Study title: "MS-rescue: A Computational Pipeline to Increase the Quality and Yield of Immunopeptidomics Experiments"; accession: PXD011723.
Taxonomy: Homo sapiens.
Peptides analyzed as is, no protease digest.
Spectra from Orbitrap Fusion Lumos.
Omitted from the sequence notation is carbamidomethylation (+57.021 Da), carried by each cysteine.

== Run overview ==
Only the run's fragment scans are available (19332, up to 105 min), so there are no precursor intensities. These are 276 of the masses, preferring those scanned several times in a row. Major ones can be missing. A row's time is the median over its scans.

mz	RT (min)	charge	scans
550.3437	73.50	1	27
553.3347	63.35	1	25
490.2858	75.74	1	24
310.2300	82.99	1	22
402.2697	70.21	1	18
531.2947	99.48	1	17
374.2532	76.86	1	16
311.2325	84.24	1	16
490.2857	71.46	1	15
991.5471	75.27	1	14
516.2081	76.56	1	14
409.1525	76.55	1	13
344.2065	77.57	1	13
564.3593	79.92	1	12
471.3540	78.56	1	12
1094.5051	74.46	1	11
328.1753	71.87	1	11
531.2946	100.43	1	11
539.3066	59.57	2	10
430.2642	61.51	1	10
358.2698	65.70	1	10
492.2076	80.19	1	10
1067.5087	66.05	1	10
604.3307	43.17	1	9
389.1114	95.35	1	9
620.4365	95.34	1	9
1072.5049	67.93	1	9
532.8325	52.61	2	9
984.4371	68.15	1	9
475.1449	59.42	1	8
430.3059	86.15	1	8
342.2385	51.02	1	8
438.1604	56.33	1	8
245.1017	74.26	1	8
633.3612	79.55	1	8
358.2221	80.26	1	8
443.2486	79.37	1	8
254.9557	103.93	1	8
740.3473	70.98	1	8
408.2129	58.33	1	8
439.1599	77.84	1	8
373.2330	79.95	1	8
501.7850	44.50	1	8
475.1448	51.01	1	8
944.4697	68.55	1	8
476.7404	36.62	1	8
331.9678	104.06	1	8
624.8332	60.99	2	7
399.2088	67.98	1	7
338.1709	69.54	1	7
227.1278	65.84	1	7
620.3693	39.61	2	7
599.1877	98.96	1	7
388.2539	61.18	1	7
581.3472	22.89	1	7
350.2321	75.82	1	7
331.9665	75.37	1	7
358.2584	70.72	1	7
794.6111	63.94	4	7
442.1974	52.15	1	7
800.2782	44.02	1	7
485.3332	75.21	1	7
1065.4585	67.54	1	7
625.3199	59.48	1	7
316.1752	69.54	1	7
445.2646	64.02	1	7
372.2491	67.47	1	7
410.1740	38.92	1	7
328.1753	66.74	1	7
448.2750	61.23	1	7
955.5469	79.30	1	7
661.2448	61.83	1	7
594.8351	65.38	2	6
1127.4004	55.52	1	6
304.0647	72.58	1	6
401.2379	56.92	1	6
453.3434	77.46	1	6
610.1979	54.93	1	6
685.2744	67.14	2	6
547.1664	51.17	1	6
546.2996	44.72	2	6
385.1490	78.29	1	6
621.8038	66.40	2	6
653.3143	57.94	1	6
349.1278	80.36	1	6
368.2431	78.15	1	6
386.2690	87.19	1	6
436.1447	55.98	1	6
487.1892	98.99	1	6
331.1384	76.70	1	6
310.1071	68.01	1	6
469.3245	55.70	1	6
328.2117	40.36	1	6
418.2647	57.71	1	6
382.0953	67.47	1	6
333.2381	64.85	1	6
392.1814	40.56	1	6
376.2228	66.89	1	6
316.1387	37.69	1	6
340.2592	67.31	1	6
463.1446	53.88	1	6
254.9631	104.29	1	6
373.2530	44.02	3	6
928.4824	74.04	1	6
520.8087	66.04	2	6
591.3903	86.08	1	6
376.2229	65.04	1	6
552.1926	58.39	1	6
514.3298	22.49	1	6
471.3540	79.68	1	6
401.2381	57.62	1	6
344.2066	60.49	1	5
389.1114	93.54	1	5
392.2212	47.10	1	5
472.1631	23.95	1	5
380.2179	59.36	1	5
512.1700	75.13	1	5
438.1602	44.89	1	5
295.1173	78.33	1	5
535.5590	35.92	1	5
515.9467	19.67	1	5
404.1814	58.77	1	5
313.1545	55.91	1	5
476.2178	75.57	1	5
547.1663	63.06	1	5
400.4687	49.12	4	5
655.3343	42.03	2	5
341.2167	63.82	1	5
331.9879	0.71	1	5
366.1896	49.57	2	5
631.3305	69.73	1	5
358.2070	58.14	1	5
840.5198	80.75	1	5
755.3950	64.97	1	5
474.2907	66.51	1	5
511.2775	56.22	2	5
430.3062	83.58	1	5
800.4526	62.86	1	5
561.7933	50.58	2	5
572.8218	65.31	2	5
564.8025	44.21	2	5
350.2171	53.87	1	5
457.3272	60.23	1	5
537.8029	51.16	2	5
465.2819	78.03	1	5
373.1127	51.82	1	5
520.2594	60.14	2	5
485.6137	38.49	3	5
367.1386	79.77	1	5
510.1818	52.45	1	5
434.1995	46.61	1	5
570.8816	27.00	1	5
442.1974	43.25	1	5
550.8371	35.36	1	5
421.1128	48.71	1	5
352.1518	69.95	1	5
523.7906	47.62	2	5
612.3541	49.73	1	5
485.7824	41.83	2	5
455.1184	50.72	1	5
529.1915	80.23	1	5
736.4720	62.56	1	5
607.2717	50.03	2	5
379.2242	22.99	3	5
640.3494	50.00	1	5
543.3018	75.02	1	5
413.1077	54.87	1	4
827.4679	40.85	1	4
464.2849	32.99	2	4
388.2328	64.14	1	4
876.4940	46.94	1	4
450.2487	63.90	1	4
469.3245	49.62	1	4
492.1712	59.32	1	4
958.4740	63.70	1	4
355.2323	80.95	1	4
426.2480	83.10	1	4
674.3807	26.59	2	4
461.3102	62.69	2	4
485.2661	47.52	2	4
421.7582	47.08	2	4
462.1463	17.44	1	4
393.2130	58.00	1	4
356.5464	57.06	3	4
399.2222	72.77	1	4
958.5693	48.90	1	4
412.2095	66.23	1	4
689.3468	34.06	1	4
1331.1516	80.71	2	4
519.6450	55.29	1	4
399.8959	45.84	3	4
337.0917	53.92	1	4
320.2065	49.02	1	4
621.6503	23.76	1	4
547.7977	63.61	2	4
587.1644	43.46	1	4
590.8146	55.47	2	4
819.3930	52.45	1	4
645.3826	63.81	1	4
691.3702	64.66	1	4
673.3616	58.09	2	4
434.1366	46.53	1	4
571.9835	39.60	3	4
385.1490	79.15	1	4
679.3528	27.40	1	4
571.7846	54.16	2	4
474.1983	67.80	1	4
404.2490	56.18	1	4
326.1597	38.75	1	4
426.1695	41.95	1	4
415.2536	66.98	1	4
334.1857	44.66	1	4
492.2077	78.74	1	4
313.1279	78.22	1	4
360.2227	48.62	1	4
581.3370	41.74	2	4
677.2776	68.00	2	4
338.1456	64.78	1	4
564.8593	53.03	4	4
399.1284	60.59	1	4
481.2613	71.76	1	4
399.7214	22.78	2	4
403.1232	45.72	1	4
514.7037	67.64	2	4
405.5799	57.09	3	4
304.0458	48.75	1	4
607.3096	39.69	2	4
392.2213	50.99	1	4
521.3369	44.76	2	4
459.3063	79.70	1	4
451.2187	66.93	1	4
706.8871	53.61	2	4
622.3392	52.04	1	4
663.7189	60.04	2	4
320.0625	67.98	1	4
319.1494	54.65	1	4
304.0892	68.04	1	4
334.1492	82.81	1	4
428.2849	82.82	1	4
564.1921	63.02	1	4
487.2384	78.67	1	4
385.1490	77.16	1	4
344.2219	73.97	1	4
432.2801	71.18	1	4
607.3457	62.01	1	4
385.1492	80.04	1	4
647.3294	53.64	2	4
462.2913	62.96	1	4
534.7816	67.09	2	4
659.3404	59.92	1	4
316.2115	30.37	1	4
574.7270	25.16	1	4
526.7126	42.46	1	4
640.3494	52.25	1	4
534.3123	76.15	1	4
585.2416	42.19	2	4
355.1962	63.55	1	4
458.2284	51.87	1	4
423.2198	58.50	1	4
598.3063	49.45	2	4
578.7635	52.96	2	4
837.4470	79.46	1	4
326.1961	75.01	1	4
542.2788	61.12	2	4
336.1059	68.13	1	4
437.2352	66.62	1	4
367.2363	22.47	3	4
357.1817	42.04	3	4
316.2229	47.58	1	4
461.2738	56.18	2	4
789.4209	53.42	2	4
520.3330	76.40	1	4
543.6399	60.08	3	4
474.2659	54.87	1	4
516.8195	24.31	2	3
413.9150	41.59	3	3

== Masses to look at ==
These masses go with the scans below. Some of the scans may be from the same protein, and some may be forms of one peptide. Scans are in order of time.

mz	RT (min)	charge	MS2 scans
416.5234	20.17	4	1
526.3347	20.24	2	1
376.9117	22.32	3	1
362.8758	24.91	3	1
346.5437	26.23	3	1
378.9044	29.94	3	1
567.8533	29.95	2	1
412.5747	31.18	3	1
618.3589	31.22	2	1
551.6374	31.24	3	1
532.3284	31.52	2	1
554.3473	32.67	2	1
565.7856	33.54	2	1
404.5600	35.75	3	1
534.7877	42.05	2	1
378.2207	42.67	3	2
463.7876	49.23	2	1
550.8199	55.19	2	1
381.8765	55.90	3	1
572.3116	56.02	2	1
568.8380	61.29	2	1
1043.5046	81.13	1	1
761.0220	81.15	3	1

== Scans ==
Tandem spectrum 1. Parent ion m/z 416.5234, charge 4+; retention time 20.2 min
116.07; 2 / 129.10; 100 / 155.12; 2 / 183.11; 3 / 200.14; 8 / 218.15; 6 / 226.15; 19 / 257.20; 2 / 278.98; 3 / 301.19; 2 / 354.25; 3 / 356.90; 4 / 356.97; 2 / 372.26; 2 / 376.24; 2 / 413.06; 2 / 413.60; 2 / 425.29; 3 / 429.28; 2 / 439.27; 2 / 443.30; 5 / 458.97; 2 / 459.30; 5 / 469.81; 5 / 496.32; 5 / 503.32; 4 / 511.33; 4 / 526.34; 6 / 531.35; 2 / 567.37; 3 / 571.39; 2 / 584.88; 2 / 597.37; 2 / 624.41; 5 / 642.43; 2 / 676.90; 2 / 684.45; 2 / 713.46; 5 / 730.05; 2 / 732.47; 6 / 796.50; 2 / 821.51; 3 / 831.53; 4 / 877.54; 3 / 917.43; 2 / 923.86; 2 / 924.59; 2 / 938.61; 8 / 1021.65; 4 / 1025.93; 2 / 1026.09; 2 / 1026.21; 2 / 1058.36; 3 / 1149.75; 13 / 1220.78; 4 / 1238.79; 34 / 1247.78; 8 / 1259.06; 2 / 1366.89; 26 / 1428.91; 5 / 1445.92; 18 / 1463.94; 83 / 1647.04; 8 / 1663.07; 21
Assignments:
218.15: y2
443.30: y4
571.39: y5
642.43: y6
713.46: y7
938.61: y9
469.81: y9(2+)
1238.79: y12
413.60: y12(3+)
1366.89: y13
1463.94: y14
732.47: y14(2+)
531.35: y15(3+)
200.14: b2
425.29: b4
526.34: b5
597.37: b6
1021.65: b10
511.33: b10(2+)
1220.78: b12
1445.92: b14
183.11: b2-NH3
1428.91: b14-NH3
1663.07: precursor
226.15: internal-KP
257.20: internal-KK
301.19: internal-KTA
354.25: internal-KPK
429.28: internal-KTAK
496.32: internal-PKAAK
Suggested sequence: AKPKTAKPKAAKPKKA
Match probability: 98%

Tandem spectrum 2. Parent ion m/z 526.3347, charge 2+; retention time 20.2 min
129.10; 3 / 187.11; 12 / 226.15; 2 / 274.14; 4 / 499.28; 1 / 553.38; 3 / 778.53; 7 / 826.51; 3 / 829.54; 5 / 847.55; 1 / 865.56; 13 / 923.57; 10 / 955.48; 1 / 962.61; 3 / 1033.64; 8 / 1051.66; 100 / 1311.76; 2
Assignments:
187.11: y2
274.14: y3
499.28: y5
826.51: y8
923.57: y9
226.15: b2
553.38: b5
778.53: b7
865.56: b8
962.61: b9
847.55: b8-H2O
1051.66: precursor
Suggested sequence: KPKKAPKSPA
Match probability: 99%

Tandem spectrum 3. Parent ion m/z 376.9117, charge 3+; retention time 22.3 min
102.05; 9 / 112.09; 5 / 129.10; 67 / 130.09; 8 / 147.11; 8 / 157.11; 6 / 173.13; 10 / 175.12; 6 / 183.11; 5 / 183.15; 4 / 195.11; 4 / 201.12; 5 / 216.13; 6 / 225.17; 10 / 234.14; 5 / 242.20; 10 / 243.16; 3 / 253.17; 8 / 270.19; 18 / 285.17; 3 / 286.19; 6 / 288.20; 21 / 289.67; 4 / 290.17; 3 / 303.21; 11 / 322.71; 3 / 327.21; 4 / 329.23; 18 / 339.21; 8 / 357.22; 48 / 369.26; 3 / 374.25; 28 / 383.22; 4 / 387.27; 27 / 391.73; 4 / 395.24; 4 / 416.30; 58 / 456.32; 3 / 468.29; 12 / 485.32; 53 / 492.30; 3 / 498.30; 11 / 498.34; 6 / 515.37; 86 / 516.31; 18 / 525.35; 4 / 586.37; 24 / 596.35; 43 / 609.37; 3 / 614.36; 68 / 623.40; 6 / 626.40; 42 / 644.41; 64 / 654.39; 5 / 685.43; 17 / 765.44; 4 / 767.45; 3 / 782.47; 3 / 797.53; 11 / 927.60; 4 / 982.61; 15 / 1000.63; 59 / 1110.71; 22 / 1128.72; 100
Assignments:
147.11: y1
303.21: y2
416.30: y3
515.37: y4
644.41: y5
322.71: y5(2+)
270.19: b2
357.22: b3
485.32: b4
243.16: b4(2+)
614.36: b5
982.61: b8
129.10: y1-H2O
130.09: y1-NH3
286.19: y2-NH3
498.34: y4-NH3
626.40: y5-H2O
253.17: b2-NH3
339.21: b3-H2O
468.29: b4-NH3
596.35: b5-H2O
242.20: a2
329.23: a3
586.37: a5
1128.72: precursor
173.13: internal-IS-CO
183.11: internal-IS-H2O
201.12: internal-IS
216.13: internal-SK
369.26: internal-VIR
498.30: internal-EVIR
102.05: imm. E
112.09: imm. R-NH3
Suggested sequence: RISKEVIRK
Match probability: 99%

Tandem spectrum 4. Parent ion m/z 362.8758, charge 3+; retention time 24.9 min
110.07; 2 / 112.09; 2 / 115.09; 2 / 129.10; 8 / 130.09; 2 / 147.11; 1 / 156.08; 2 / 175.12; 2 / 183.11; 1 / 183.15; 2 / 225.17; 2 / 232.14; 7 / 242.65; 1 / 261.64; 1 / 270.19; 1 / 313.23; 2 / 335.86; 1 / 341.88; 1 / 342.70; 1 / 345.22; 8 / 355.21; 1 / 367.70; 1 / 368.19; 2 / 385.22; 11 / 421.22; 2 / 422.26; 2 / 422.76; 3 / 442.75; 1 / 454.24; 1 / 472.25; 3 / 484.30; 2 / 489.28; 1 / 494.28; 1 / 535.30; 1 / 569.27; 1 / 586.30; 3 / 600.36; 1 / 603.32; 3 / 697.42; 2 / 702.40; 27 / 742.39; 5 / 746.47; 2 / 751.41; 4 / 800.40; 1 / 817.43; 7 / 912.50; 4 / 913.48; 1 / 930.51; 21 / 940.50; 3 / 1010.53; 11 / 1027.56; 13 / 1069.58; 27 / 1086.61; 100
Assignments:
175.12: y1
232.14: y2
345.22: y3
702.40: y6
817.43: y7
930.51: y8
270.19: b2
385.22: b3
472.25: b4
586.30: b5
742.39: b6
912.50: b8
484.30: y4-NH3
242.65: y4-NH3(2+)
342.70: y6-H2O(2+)
800.40: y7-NH3
913.48: y8-NH3
368.19: b3-NH3
454.24: b4-H2O
569.27: b5-NH3
1086.61: precursor
112.09: imm. R-NH3
Suggested sequence: RLDSNRIGR
Match probability: 99%

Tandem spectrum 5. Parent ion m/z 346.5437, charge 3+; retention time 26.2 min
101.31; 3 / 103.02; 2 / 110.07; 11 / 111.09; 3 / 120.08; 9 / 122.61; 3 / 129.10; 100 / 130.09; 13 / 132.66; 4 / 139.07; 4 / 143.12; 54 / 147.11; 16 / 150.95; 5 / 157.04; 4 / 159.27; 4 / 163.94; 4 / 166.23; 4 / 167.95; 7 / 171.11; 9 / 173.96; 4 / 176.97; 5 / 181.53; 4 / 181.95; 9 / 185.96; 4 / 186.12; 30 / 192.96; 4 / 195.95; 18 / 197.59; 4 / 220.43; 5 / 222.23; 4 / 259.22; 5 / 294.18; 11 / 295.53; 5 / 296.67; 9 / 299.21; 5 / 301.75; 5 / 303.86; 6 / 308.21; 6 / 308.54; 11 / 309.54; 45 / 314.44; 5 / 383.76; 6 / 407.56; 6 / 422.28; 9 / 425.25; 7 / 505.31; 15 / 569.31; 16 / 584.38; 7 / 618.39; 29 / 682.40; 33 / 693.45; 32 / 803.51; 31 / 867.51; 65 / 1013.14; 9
Assignments:
147.11: y1
294.18: y2
422.28: y3
569.31: y4
682.40: y5
867.51: y7
171.11: b2
129.10: y1-H2O
130.09: y1-NH3
505.31: y4-CH4SO
618.39: y5-CH4SO
803.51: y7-CH4SO
143.12: a2
299.21: internal-GKI
120.08: imm. F
Suggested sequence: AVGKIM[Oxidation]KFK
Match probability: 99%

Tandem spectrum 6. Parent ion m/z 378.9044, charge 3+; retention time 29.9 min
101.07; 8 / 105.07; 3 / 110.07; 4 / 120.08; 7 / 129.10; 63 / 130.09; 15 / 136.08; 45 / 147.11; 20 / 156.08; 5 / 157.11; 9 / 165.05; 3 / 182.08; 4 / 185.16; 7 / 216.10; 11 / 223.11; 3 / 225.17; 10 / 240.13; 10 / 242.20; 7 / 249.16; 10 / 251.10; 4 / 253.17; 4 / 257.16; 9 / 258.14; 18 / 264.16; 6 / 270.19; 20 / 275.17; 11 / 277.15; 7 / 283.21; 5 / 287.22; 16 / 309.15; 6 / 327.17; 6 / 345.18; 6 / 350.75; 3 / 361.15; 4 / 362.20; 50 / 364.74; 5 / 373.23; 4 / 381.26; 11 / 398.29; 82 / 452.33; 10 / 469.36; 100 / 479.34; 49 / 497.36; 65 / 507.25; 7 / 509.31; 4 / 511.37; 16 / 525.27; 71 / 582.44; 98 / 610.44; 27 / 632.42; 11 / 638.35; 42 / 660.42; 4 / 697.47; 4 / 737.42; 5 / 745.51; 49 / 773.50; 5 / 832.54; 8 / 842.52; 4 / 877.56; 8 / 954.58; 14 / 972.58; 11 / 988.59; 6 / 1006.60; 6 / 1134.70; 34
Assignments:
147.11: y1
275.17: y2
362.20: y3
525.27: y4
638.35: y5
737.42: y6
270.19: b2
398.29: b3
497.36: b4
610.44: b5
773.50: b6
988.59: b8
129.10: y1-H2O
130.09: y1-NH3
257.16: y2-H2O
258.14: y2-NH3
345.18: y3-NH3
507.25: y4-H2O
253.17: b2-NH3
381.26: b3-NH3
479.34: b4-H2O
842.52: b7-H2O
242.20: a2
469.36: a4
582.44: a5
745.51: a6
373.23: precursor-NH3(3+)
1134.70: precursor
216.10: internal-SQ
223.11: internal-YS-CO
249.16: internal-LY-CO
251.10: internal-YS
277.15: internal-LY
101.07: imm. Q
136.08: imm. Y
Suggested sequence: RLKVLYSQK
Match probability: 99%

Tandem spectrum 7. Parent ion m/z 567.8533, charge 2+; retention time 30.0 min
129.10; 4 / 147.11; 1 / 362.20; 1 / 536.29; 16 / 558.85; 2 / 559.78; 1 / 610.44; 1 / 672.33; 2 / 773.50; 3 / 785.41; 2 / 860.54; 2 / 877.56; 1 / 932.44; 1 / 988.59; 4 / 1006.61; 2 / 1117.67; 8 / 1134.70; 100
The same neutral mass as scan 6, in a different charge state and at about the same time. Recurring here: scan 6's b5, b6, b8, y1 and y3.
Assignments:
147.11: y1
362.20: y3
610.44: b5
773.50: b6
860.54: b7
988.59: b8
129.10: y1-H2O
558.85: precursor-H2O(2+)
1134.70: precursor
Suggested sequence: RLKVLYSQK
Match probability: 90%

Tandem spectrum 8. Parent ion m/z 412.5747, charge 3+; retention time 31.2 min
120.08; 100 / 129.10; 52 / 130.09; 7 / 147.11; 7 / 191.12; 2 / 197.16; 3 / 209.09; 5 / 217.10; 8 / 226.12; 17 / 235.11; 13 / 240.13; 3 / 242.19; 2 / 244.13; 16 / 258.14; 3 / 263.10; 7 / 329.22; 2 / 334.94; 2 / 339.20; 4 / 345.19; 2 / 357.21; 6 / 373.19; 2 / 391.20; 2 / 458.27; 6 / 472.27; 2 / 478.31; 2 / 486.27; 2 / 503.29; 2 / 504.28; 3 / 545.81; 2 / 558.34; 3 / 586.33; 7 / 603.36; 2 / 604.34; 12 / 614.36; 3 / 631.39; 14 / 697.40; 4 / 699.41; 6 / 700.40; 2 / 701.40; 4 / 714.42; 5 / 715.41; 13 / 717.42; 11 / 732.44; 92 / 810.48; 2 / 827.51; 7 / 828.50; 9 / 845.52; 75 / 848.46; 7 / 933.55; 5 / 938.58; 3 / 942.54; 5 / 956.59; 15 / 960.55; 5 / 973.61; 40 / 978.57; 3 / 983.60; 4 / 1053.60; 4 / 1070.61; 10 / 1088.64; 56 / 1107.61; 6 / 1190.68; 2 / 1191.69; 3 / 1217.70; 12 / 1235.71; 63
Assignments:
147.11: y1
631.39: y5
732.44: y6
845.52: y7
973.61: y8
1088.64: y9
263.10: b2
391.20: b3
504.28: b4
848.46: b7
129.10: y1-H2O
130.09: y1-NH3
258.14: y2-NH3
614.36: y5-NH3
714.42: y6-H2O
715.41: y6-NH3
827.51: y7-H2O
828.50: y7-NH3
956.59: y8-NH3
478.31: y8-H2O(2+)
373.19: b3-H2O
486.27: b4-H2O
244.13: b4-NH3(2+)
472.27: b8-H2O(2+)
235.11: a2
1235.71: precursor
242.19: internal-KI
345.19: internal-TSR
357.21: internal-DKI
458.27: internal-ITSR
120.08: imm. F
Suggested sequence: FDKITSRIQK
Match probability: 99%

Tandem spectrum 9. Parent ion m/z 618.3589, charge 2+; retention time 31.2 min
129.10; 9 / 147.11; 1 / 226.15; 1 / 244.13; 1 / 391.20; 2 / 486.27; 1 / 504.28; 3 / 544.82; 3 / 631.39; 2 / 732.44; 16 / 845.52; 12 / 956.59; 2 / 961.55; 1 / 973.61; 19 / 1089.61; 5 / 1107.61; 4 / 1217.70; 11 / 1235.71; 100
Same neutral mass as scan 8, in a different charge state and at about the same time. The peaks in common include that scan's b3, b4, y1, y5, y6, y7 and y8.
Assignments:
147.11: y1
631.39: y5
732.44: y6
845.52: y7
973.61: y8
544.82: y9(2+)
391.20: b3
504.28: b4
961.55: b8
1089.61: b9
129.10: y1-H2O
956.59: y8-NH3
486.27: b4-H2O
1235.71: precursor
Suggested sequence: FDKITSRIQK
Match probability: 99%

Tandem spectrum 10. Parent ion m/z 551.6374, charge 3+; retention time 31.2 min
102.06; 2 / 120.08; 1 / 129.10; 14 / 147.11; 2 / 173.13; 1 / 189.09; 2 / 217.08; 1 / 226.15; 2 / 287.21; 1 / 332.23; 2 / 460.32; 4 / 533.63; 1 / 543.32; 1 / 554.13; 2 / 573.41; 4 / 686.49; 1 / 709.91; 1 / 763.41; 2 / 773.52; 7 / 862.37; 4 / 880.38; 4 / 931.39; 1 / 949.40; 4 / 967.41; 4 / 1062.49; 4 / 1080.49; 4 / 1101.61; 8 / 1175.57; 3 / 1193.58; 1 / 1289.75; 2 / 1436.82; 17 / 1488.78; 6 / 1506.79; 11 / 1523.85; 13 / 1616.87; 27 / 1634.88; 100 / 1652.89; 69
Assignments:
147.11: y1
332.23: y3
460.32: y4
573.41: y5
287.21: y5(2+)
686.49: y6
773.52: y7
1289.75: y12
1436.82: y13
1523.85: y14
217.08: b2
880.38: b8
967.41: b9
1080.49: b10
1193.58: b11
1506.79: b14
129.10: y1-H2O
709.91: y13-H2O(2+)
862.37: b8-H2O
949.40: b9-H2O
1062.49: b10-H2O
1175.57: b11-H2O
1488.78: b14-H2O
102.06: a1
189.09: a2
1652.89: precursor
120.08: imm. F
Suggested sequence: ESFTRGSDSLIKGKK
Match probability: 99%

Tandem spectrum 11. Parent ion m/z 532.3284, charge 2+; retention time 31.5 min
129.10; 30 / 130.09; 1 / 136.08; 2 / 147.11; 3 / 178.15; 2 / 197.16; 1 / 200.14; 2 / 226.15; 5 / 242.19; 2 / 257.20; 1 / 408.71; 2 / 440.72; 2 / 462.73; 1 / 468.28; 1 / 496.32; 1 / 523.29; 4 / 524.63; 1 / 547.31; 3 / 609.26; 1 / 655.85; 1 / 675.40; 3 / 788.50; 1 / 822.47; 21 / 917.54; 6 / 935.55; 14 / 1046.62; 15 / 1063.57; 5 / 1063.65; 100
Assignments:
147.11: y1
547.31: y5
675.40: y6
822.47: y7
935.55: y8
468.28: y8(2+)
242.19: b2
788.50: b7
917.54: b8
129.10: y1-H2O
130.09: y1-NH3
1063.65: precursor
Suggested sequence: KLFKLASEK
Match probability: 99%

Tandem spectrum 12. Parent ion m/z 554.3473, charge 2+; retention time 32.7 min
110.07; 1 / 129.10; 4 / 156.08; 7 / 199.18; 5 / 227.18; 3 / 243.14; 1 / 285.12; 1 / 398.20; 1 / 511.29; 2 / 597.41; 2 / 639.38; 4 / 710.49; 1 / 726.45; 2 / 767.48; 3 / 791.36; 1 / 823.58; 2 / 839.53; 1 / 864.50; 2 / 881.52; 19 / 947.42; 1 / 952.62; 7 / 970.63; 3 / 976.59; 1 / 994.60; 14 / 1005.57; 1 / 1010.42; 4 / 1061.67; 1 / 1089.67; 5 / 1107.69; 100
Assignments:
156.08: y1
285.12: y2
398.20: y3
511.29: y4
639.38: y5
767.48: y6
881.52: y7
994.60: y8
227.18: b2
597.41: b5
710.49: b6
823.58: b7
952.62: b8
864.50: y7-NH3
976.59: y8-H2O
199.18: a2
1107.69: precursor
110.07: imm. H
Suggested sequence: ILNKKLLEH
Match probability: 99%

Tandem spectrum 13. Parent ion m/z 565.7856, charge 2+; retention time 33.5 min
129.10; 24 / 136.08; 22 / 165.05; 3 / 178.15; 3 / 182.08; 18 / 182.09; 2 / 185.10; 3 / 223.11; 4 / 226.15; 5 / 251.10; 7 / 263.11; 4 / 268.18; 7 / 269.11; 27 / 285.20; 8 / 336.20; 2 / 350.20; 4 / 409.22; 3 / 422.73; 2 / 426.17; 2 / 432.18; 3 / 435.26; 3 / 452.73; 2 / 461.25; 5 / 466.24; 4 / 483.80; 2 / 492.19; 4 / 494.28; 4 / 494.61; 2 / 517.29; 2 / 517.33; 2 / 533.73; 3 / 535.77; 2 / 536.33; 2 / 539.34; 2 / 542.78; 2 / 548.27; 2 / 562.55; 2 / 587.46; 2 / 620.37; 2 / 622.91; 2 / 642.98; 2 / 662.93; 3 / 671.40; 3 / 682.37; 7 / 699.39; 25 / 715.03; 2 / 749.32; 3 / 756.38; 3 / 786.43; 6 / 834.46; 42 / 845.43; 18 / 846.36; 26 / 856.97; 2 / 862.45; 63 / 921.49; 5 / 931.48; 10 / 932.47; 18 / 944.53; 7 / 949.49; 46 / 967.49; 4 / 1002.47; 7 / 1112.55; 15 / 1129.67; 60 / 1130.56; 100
Assignments:
182.08: y1
269.11: y2
432.18: y3
749.32: y6
846.36: y7
1002.47: y8
285.20: b2
536.33: b5
699.39: b6
350.20: b6(2+)
862.45: b7
949.49: b8
251.10: y2-H2O
268.18: b2-NH3
682.37: b6-NH3
845.43: b7-NH3
422.73: b7-H2O(2+)
931.48: b8-H2O
466.24: b8-H2O(2+)
671.40: a6
834.46: a7
921.49: a8
1130.56: precursor
136.08: imm. Y
Suggested sequence: KRPPGYYSY
Match probability: 99%

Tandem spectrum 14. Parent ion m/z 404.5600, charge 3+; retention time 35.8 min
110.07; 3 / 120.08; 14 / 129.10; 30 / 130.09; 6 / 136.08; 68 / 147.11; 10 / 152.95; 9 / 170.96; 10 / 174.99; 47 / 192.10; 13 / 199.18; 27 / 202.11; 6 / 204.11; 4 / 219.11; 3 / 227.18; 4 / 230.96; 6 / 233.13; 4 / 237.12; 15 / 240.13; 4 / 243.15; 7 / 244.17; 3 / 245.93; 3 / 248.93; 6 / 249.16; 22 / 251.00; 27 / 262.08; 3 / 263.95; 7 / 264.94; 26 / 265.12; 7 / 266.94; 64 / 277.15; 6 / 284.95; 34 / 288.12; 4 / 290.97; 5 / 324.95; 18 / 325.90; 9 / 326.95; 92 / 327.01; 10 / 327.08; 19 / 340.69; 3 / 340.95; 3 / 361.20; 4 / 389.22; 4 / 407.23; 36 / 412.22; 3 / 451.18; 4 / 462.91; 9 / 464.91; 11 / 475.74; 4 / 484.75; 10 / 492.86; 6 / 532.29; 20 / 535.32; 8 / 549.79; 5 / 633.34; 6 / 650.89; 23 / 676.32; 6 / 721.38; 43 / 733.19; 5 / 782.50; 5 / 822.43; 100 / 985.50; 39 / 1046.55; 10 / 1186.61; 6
Assignments:
147.11: y1
407.23: y3
535.32: y4
721.38: y6
361.20: y6(2+)
822.43: y7
985.50: y8
549.79: y9(2+)
227.18: b2
129.10: y1-H2O
130.09: y1-NH3
389.22: y3-H2O
199.18: a2
288.12: internal-TGE
451.18: internal-YTGE
136.08: imm. Y
Suggested sequence: IIYTGEKPYK
Match probability: 99%

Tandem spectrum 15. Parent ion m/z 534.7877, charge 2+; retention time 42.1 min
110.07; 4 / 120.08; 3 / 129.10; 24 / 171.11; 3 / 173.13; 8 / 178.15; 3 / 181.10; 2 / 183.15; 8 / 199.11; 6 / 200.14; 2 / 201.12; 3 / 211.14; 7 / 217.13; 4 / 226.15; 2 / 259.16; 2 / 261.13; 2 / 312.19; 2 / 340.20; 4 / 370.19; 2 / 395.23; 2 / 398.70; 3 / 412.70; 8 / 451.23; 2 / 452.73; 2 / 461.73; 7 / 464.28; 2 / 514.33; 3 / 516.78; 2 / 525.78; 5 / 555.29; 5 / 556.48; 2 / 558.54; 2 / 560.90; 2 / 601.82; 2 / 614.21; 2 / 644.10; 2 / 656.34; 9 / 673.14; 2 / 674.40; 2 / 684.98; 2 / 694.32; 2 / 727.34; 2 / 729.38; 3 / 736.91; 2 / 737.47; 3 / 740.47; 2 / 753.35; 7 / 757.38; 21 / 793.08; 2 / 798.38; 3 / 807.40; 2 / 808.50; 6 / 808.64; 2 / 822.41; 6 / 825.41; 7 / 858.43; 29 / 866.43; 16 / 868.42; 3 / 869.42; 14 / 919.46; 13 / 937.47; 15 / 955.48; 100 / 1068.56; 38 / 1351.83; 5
Assignments:
340.20: y3
555.29: y6
656.34: y7
757.38: y8
858.43: y9
955.48: y10
211.14: b2
312.19: b3
729.38: b8
866.43: b9
937.47: b10
370.19: y8-H2O(2+)
395.23: b4-H2O
919.46: b10-H2O
183.15: a2
525.78: precursor-H2O(2+)
1068.56: precursor
171.11: internal-PT-CO
181.10: internal-PT-H2O
199.11: internal-PT
110.07: imm. H
Suggested sequence: LPTTTGSAHAL
Match probability: 99%

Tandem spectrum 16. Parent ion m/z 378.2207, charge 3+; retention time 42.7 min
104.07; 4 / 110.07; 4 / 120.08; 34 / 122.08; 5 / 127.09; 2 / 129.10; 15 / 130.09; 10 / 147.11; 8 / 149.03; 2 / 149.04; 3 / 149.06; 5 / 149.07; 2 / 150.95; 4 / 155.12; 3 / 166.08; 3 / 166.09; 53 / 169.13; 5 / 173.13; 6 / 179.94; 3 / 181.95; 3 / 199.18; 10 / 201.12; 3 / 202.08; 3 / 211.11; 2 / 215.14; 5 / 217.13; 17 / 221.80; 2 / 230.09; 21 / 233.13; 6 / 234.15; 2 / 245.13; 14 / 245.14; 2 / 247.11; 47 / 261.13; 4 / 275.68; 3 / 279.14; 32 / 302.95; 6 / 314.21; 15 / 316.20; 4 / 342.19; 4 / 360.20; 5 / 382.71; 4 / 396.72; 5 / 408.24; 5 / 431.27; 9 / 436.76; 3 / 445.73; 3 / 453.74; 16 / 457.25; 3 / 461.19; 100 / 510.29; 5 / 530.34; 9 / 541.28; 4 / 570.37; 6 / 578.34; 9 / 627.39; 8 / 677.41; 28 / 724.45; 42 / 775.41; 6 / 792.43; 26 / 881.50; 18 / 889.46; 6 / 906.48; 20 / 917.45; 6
Assignments:
147.11: y1
431.27: y3
530.34: y4
677.41: y5
792.43: y6
396.72: y6(2+)
906.48: y7
453.74: y7(2+)
510.29: y8(2+)
129.10: y1-H2O
130.09: y1-NH3
775.41: y6-NH3
889.46: y7-NH3
199.18: a2
120.08: imm. F
Suggested sequence: ILNDFVRQK
Match probability: 99%

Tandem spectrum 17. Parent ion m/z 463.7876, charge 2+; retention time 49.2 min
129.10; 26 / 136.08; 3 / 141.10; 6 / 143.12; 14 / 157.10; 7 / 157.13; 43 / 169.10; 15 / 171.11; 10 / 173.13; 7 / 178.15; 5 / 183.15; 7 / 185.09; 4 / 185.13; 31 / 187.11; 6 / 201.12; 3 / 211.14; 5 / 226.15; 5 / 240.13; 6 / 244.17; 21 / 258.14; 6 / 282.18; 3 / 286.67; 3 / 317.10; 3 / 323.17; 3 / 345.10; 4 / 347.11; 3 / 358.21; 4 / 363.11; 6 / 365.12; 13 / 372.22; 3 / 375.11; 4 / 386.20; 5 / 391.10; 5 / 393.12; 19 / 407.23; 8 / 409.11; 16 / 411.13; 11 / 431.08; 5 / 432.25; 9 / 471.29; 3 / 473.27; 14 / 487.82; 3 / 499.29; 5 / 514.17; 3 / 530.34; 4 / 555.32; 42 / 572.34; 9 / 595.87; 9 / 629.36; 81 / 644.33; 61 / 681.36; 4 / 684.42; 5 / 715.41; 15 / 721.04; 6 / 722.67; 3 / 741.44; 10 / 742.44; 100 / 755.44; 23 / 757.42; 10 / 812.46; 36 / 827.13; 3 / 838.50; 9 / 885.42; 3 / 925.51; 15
Assignments:
244.17: y2
372.22: y4
473.27: y5
572.34: y6
286.67: y6(2+)
629.36: y7
742.44: y8
185.13: b2
129.10: y1-H2O
226.15: y2-H2O
838.50: y9-NH3
157.13: a2
141.10: internal-AP-CO
143.12: internal-LG-CO
157.10: internal-GV
169.10: internal-AP
171.11: internal-LG
173.13: internal-VT-CO
201.12: internal-VT
240.13: internal-GVT-H2O
258.14: internal-GVT
Suggested sequence: ALLGVTGAPK
Match probability: 99%

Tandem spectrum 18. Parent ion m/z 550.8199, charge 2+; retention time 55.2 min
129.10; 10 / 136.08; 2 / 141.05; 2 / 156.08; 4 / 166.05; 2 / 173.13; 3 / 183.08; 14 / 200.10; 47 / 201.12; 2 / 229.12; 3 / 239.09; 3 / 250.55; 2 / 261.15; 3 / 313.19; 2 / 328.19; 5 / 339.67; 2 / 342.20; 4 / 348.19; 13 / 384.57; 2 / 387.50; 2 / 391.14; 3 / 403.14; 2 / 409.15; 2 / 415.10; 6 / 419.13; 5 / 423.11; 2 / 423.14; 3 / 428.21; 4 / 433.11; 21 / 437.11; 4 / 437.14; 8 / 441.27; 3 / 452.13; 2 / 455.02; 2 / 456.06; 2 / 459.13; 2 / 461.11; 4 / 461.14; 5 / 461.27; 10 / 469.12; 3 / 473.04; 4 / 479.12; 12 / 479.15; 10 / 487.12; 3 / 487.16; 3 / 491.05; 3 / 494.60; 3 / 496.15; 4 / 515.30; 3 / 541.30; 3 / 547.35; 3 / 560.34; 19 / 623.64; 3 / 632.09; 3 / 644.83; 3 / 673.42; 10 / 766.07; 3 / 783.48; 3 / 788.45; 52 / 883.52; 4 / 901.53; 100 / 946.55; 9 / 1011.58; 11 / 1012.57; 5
Assignments:
261.15: y2
348.19: y3
461.27: y4
560.34: y5
673.42: y6
788.45: y7
901.53: y8
515.30: y9(2+)
200.10: b2
313.19: b3
428.21: b4
541.30: b5
129.10: y1-H2O
883.52: y8-H2O
1011.58: y9-H2O
1012.57: y9-NH3
183.08: b2-NH3
173.13: internal-IS-CO
201.12: internal-IS
229.12: internal-ID
328.19: internal-DIV
342.20: internal-IDI
441.27: internal-IDIV
Suggested sequence: AQIDIVISNK
Match probability: 99%

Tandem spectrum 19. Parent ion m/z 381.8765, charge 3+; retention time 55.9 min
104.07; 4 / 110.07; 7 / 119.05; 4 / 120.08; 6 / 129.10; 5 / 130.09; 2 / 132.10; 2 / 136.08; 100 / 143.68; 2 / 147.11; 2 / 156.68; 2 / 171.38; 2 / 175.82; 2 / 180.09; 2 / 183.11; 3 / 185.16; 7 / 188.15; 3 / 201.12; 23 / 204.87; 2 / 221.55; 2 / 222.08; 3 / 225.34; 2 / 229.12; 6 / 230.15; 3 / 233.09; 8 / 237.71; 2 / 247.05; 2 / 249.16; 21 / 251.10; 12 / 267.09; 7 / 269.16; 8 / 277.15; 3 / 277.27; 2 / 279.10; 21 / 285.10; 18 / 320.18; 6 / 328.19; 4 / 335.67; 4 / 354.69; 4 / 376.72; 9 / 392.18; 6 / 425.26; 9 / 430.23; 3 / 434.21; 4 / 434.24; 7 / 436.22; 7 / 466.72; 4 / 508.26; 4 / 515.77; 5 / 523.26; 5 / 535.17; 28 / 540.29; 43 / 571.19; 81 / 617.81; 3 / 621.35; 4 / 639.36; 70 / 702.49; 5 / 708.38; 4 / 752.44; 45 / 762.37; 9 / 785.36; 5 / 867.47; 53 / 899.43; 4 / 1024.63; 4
Assignments:
132.10: y1
269.16: y2
425.26: y3
540.29: y4
639.36: y5
320.18: y5(2+)
752.44: y6
376.72: y6(2+)
867.47: y7
434.24: y7(2+)
515.77: y8(2+)
277.15: b2
392.18: b3
523.26: y4-NH3
621.35: y5-H2O
249.16: a2
201.12: internal-DL-CO
229.12: internal-DL
251.10: internal-YD-CO
279.10: internal-YD
328.19: internal-DLV
508.26: internal-VDRH
110.07: imm. H
136.08: imm. Y
Suggested sequence: IYDLVDRHL
Match probability: 99%

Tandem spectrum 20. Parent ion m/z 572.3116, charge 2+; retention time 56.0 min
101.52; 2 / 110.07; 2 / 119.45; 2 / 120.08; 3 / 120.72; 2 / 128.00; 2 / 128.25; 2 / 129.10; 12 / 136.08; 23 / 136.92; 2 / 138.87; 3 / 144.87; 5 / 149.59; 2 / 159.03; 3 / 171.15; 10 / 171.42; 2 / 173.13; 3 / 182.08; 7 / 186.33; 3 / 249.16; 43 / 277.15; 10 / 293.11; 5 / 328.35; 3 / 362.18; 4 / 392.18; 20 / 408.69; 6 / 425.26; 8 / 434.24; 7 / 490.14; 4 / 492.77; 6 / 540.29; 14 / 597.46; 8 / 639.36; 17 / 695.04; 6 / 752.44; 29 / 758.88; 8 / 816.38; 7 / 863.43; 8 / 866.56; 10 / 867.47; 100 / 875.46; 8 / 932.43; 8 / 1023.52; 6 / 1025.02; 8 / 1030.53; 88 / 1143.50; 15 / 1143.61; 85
Same neutral mass as scan 19, in a different charge state and at about the same time. Shared peaks include that scan's b2, b3, y3, y4, y5, y6, y7 and y7(2+).
Assignments:
425.26: y3
540.29: y4
639.36: y5
752.44: y6
867.47: y7
434.24: y7(2+)
1030.53: y8
277.15: b2
392.18: b3
875.46: b7
249.16: a2
1143.61: precursor
110.07: imm. H
136.08: imm. Y
Suggested sequence: IYDLVDRHL
Match probability: 99%

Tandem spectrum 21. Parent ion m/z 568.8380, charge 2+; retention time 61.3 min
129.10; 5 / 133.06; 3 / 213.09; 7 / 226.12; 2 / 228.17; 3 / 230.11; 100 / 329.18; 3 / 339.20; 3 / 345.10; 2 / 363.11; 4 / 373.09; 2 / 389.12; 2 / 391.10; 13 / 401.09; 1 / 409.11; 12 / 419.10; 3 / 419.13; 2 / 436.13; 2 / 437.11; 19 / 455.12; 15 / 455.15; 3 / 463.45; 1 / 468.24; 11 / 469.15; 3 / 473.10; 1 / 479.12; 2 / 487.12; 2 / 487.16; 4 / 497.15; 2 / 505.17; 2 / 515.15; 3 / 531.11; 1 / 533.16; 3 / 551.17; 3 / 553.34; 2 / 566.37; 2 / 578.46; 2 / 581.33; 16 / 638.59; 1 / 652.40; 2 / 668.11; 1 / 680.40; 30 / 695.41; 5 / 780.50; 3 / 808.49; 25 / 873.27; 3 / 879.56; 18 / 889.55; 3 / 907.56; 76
Assignments:
133.06: y1
230.11: y2
329.18: y3
228.17: b2
566.37: b5
695.41: b6
808.49: b7
907.56: b8
213.09: y2-NH3
339.20: b6-H2O(2+)
889.55: b8-H2O
780.50: a7
879.56: a8
226.12: internal-PQ
468.24: internal-PQLE
581.33: internal-PQLEI
680.40: internal-PQLEIV
Suggested sequence: KVPQLEIVPN
Match probability: 99%

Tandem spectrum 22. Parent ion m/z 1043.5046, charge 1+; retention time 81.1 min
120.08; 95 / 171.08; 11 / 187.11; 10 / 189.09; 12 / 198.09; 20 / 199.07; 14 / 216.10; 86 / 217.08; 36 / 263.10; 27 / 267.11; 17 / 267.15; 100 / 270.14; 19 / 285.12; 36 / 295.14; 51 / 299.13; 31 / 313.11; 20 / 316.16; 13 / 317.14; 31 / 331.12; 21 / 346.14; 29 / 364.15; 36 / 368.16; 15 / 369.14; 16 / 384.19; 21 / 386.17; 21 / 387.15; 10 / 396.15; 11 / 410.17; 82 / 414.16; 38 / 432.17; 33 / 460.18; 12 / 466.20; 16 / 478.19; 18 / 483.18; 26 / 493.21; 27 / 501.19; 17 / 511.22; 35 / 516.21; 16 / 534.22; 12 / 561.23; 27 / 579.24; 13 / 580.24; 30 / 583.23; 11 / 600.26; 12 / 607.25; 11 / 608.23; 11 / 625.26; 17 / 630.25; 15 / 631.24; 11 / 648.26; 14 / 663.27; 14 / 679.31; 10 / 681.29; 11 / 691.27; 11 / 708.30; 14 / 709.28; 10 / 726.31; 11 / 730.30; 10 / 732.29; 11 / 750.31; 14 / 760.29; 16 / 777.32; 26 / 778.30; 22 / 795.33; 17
Assignments:
295.14: b2
410.17: b3
511.22: b4
625.26: b5
726.31: b6
493.21: b4-H2O
607.25: b5-H2O
608.23: b5-NH3
708.30: b6-H2O
709.28: b6-NH3
795.33: b7-H2O
267.15: a2
299.13: internal-TNT-H2O
313.11: internal-DTN-H2O
317.14: internal-TNT
331.12: internal-DTN
364.15: internal-FDT
432.17: internal-DTNT
478.19: internal-FDTN
120.08: imm. F
Suggested sequence: FFDTNTSVL
Match probability: 98%

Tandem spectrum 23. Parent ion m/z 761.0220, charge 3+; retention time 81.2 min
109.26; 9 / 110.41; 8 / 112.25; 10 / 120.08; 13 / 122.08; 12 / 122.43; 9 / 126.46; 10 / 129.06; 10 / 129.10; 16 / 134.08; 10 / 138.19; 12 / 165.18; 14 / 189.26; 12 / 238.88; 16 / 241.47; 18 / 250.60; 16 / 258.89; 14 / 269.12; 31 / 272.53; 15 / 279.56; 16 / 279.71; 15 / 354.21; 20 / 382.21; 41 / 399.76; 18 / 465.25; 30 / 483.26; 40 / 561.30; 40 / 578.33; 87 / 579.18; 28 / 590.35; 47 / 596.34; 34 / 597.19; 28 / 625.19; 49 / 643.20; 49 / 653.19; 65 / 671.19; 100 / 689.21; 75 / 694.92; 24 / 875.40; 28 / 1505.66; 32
Assignments: no ion series assigned
Suggested sequence: none found

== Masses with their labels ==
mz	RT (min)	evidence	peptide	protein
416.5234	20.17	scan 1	AKPKTAKPKAAKPKKA	H1-4
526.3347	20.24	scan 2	KPKKAPKSPA	H1-4
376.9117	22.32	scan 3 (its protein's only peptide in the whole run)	RISKEVIRK	ECI2 (rests on one peptide)
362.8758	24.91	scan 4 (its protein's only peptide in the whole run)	RLDSNRIGR	NFX1 (rests on one peptide)
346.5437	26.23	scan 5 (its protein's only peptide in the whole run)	AVGKIM[Oxidation]KFK	IPO5 (rests on one peptide)
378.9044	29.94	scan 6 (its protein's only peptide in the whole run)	RLKVLYSQK	CDC20 (rests on one peptide)
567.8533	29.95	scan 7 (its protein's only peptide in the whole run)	RLKVLYSQK	CDC20 (rests on one peptide)
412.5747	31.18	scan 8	FDKITSRIQK	RRM1
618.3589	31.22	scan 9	FDKITSRIQK	RRM1
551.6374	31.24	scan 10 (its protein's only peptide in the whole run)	ESFTRGSDSLIKGKK	PHB2 (rests on one peptide)
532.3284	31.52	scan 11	KLFKLASEK	CPT1A
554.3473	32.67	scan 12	ILNKKLLEH	MTCL1
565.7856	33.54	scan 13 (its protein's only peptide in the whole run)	KRPPGYYSY	USP10 (rests on one peptide)
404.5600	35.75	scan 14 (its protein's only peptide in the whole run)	IIYTGEKPYK	ZNF92 (rests on one peptide)
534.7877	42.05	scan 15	LPTTTGSAHAL	WDR6
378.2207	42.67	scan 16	ILNDFVRQK	KARS1
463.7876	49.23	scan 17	ALLGVTGAPK	VCPIP1
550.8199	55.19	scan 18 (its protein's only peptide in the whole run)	AQIDIVISNK	GART (rests on one peptide)
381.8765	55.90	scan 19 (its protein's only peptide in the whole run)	IYDLVDRHL	ING3 (rests on one peptide)
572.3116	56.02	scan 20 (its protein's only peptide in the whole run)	IYDLVDRHL	ING3 (rests on one peptide)
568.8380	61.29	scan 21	KVPQLEIVPN	CSN1S1 of Bos taurus, a contaminant
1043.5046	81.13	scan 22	FFDTNTSVL	CKAP5
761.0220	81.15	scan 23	not assigned	-

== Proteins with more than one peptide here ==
- Scans 1 and 2: 2 peptides of Histone H1.4 (H1-4, P10412). These scans cover residues 180-189 and 199-214 of its 219 residues.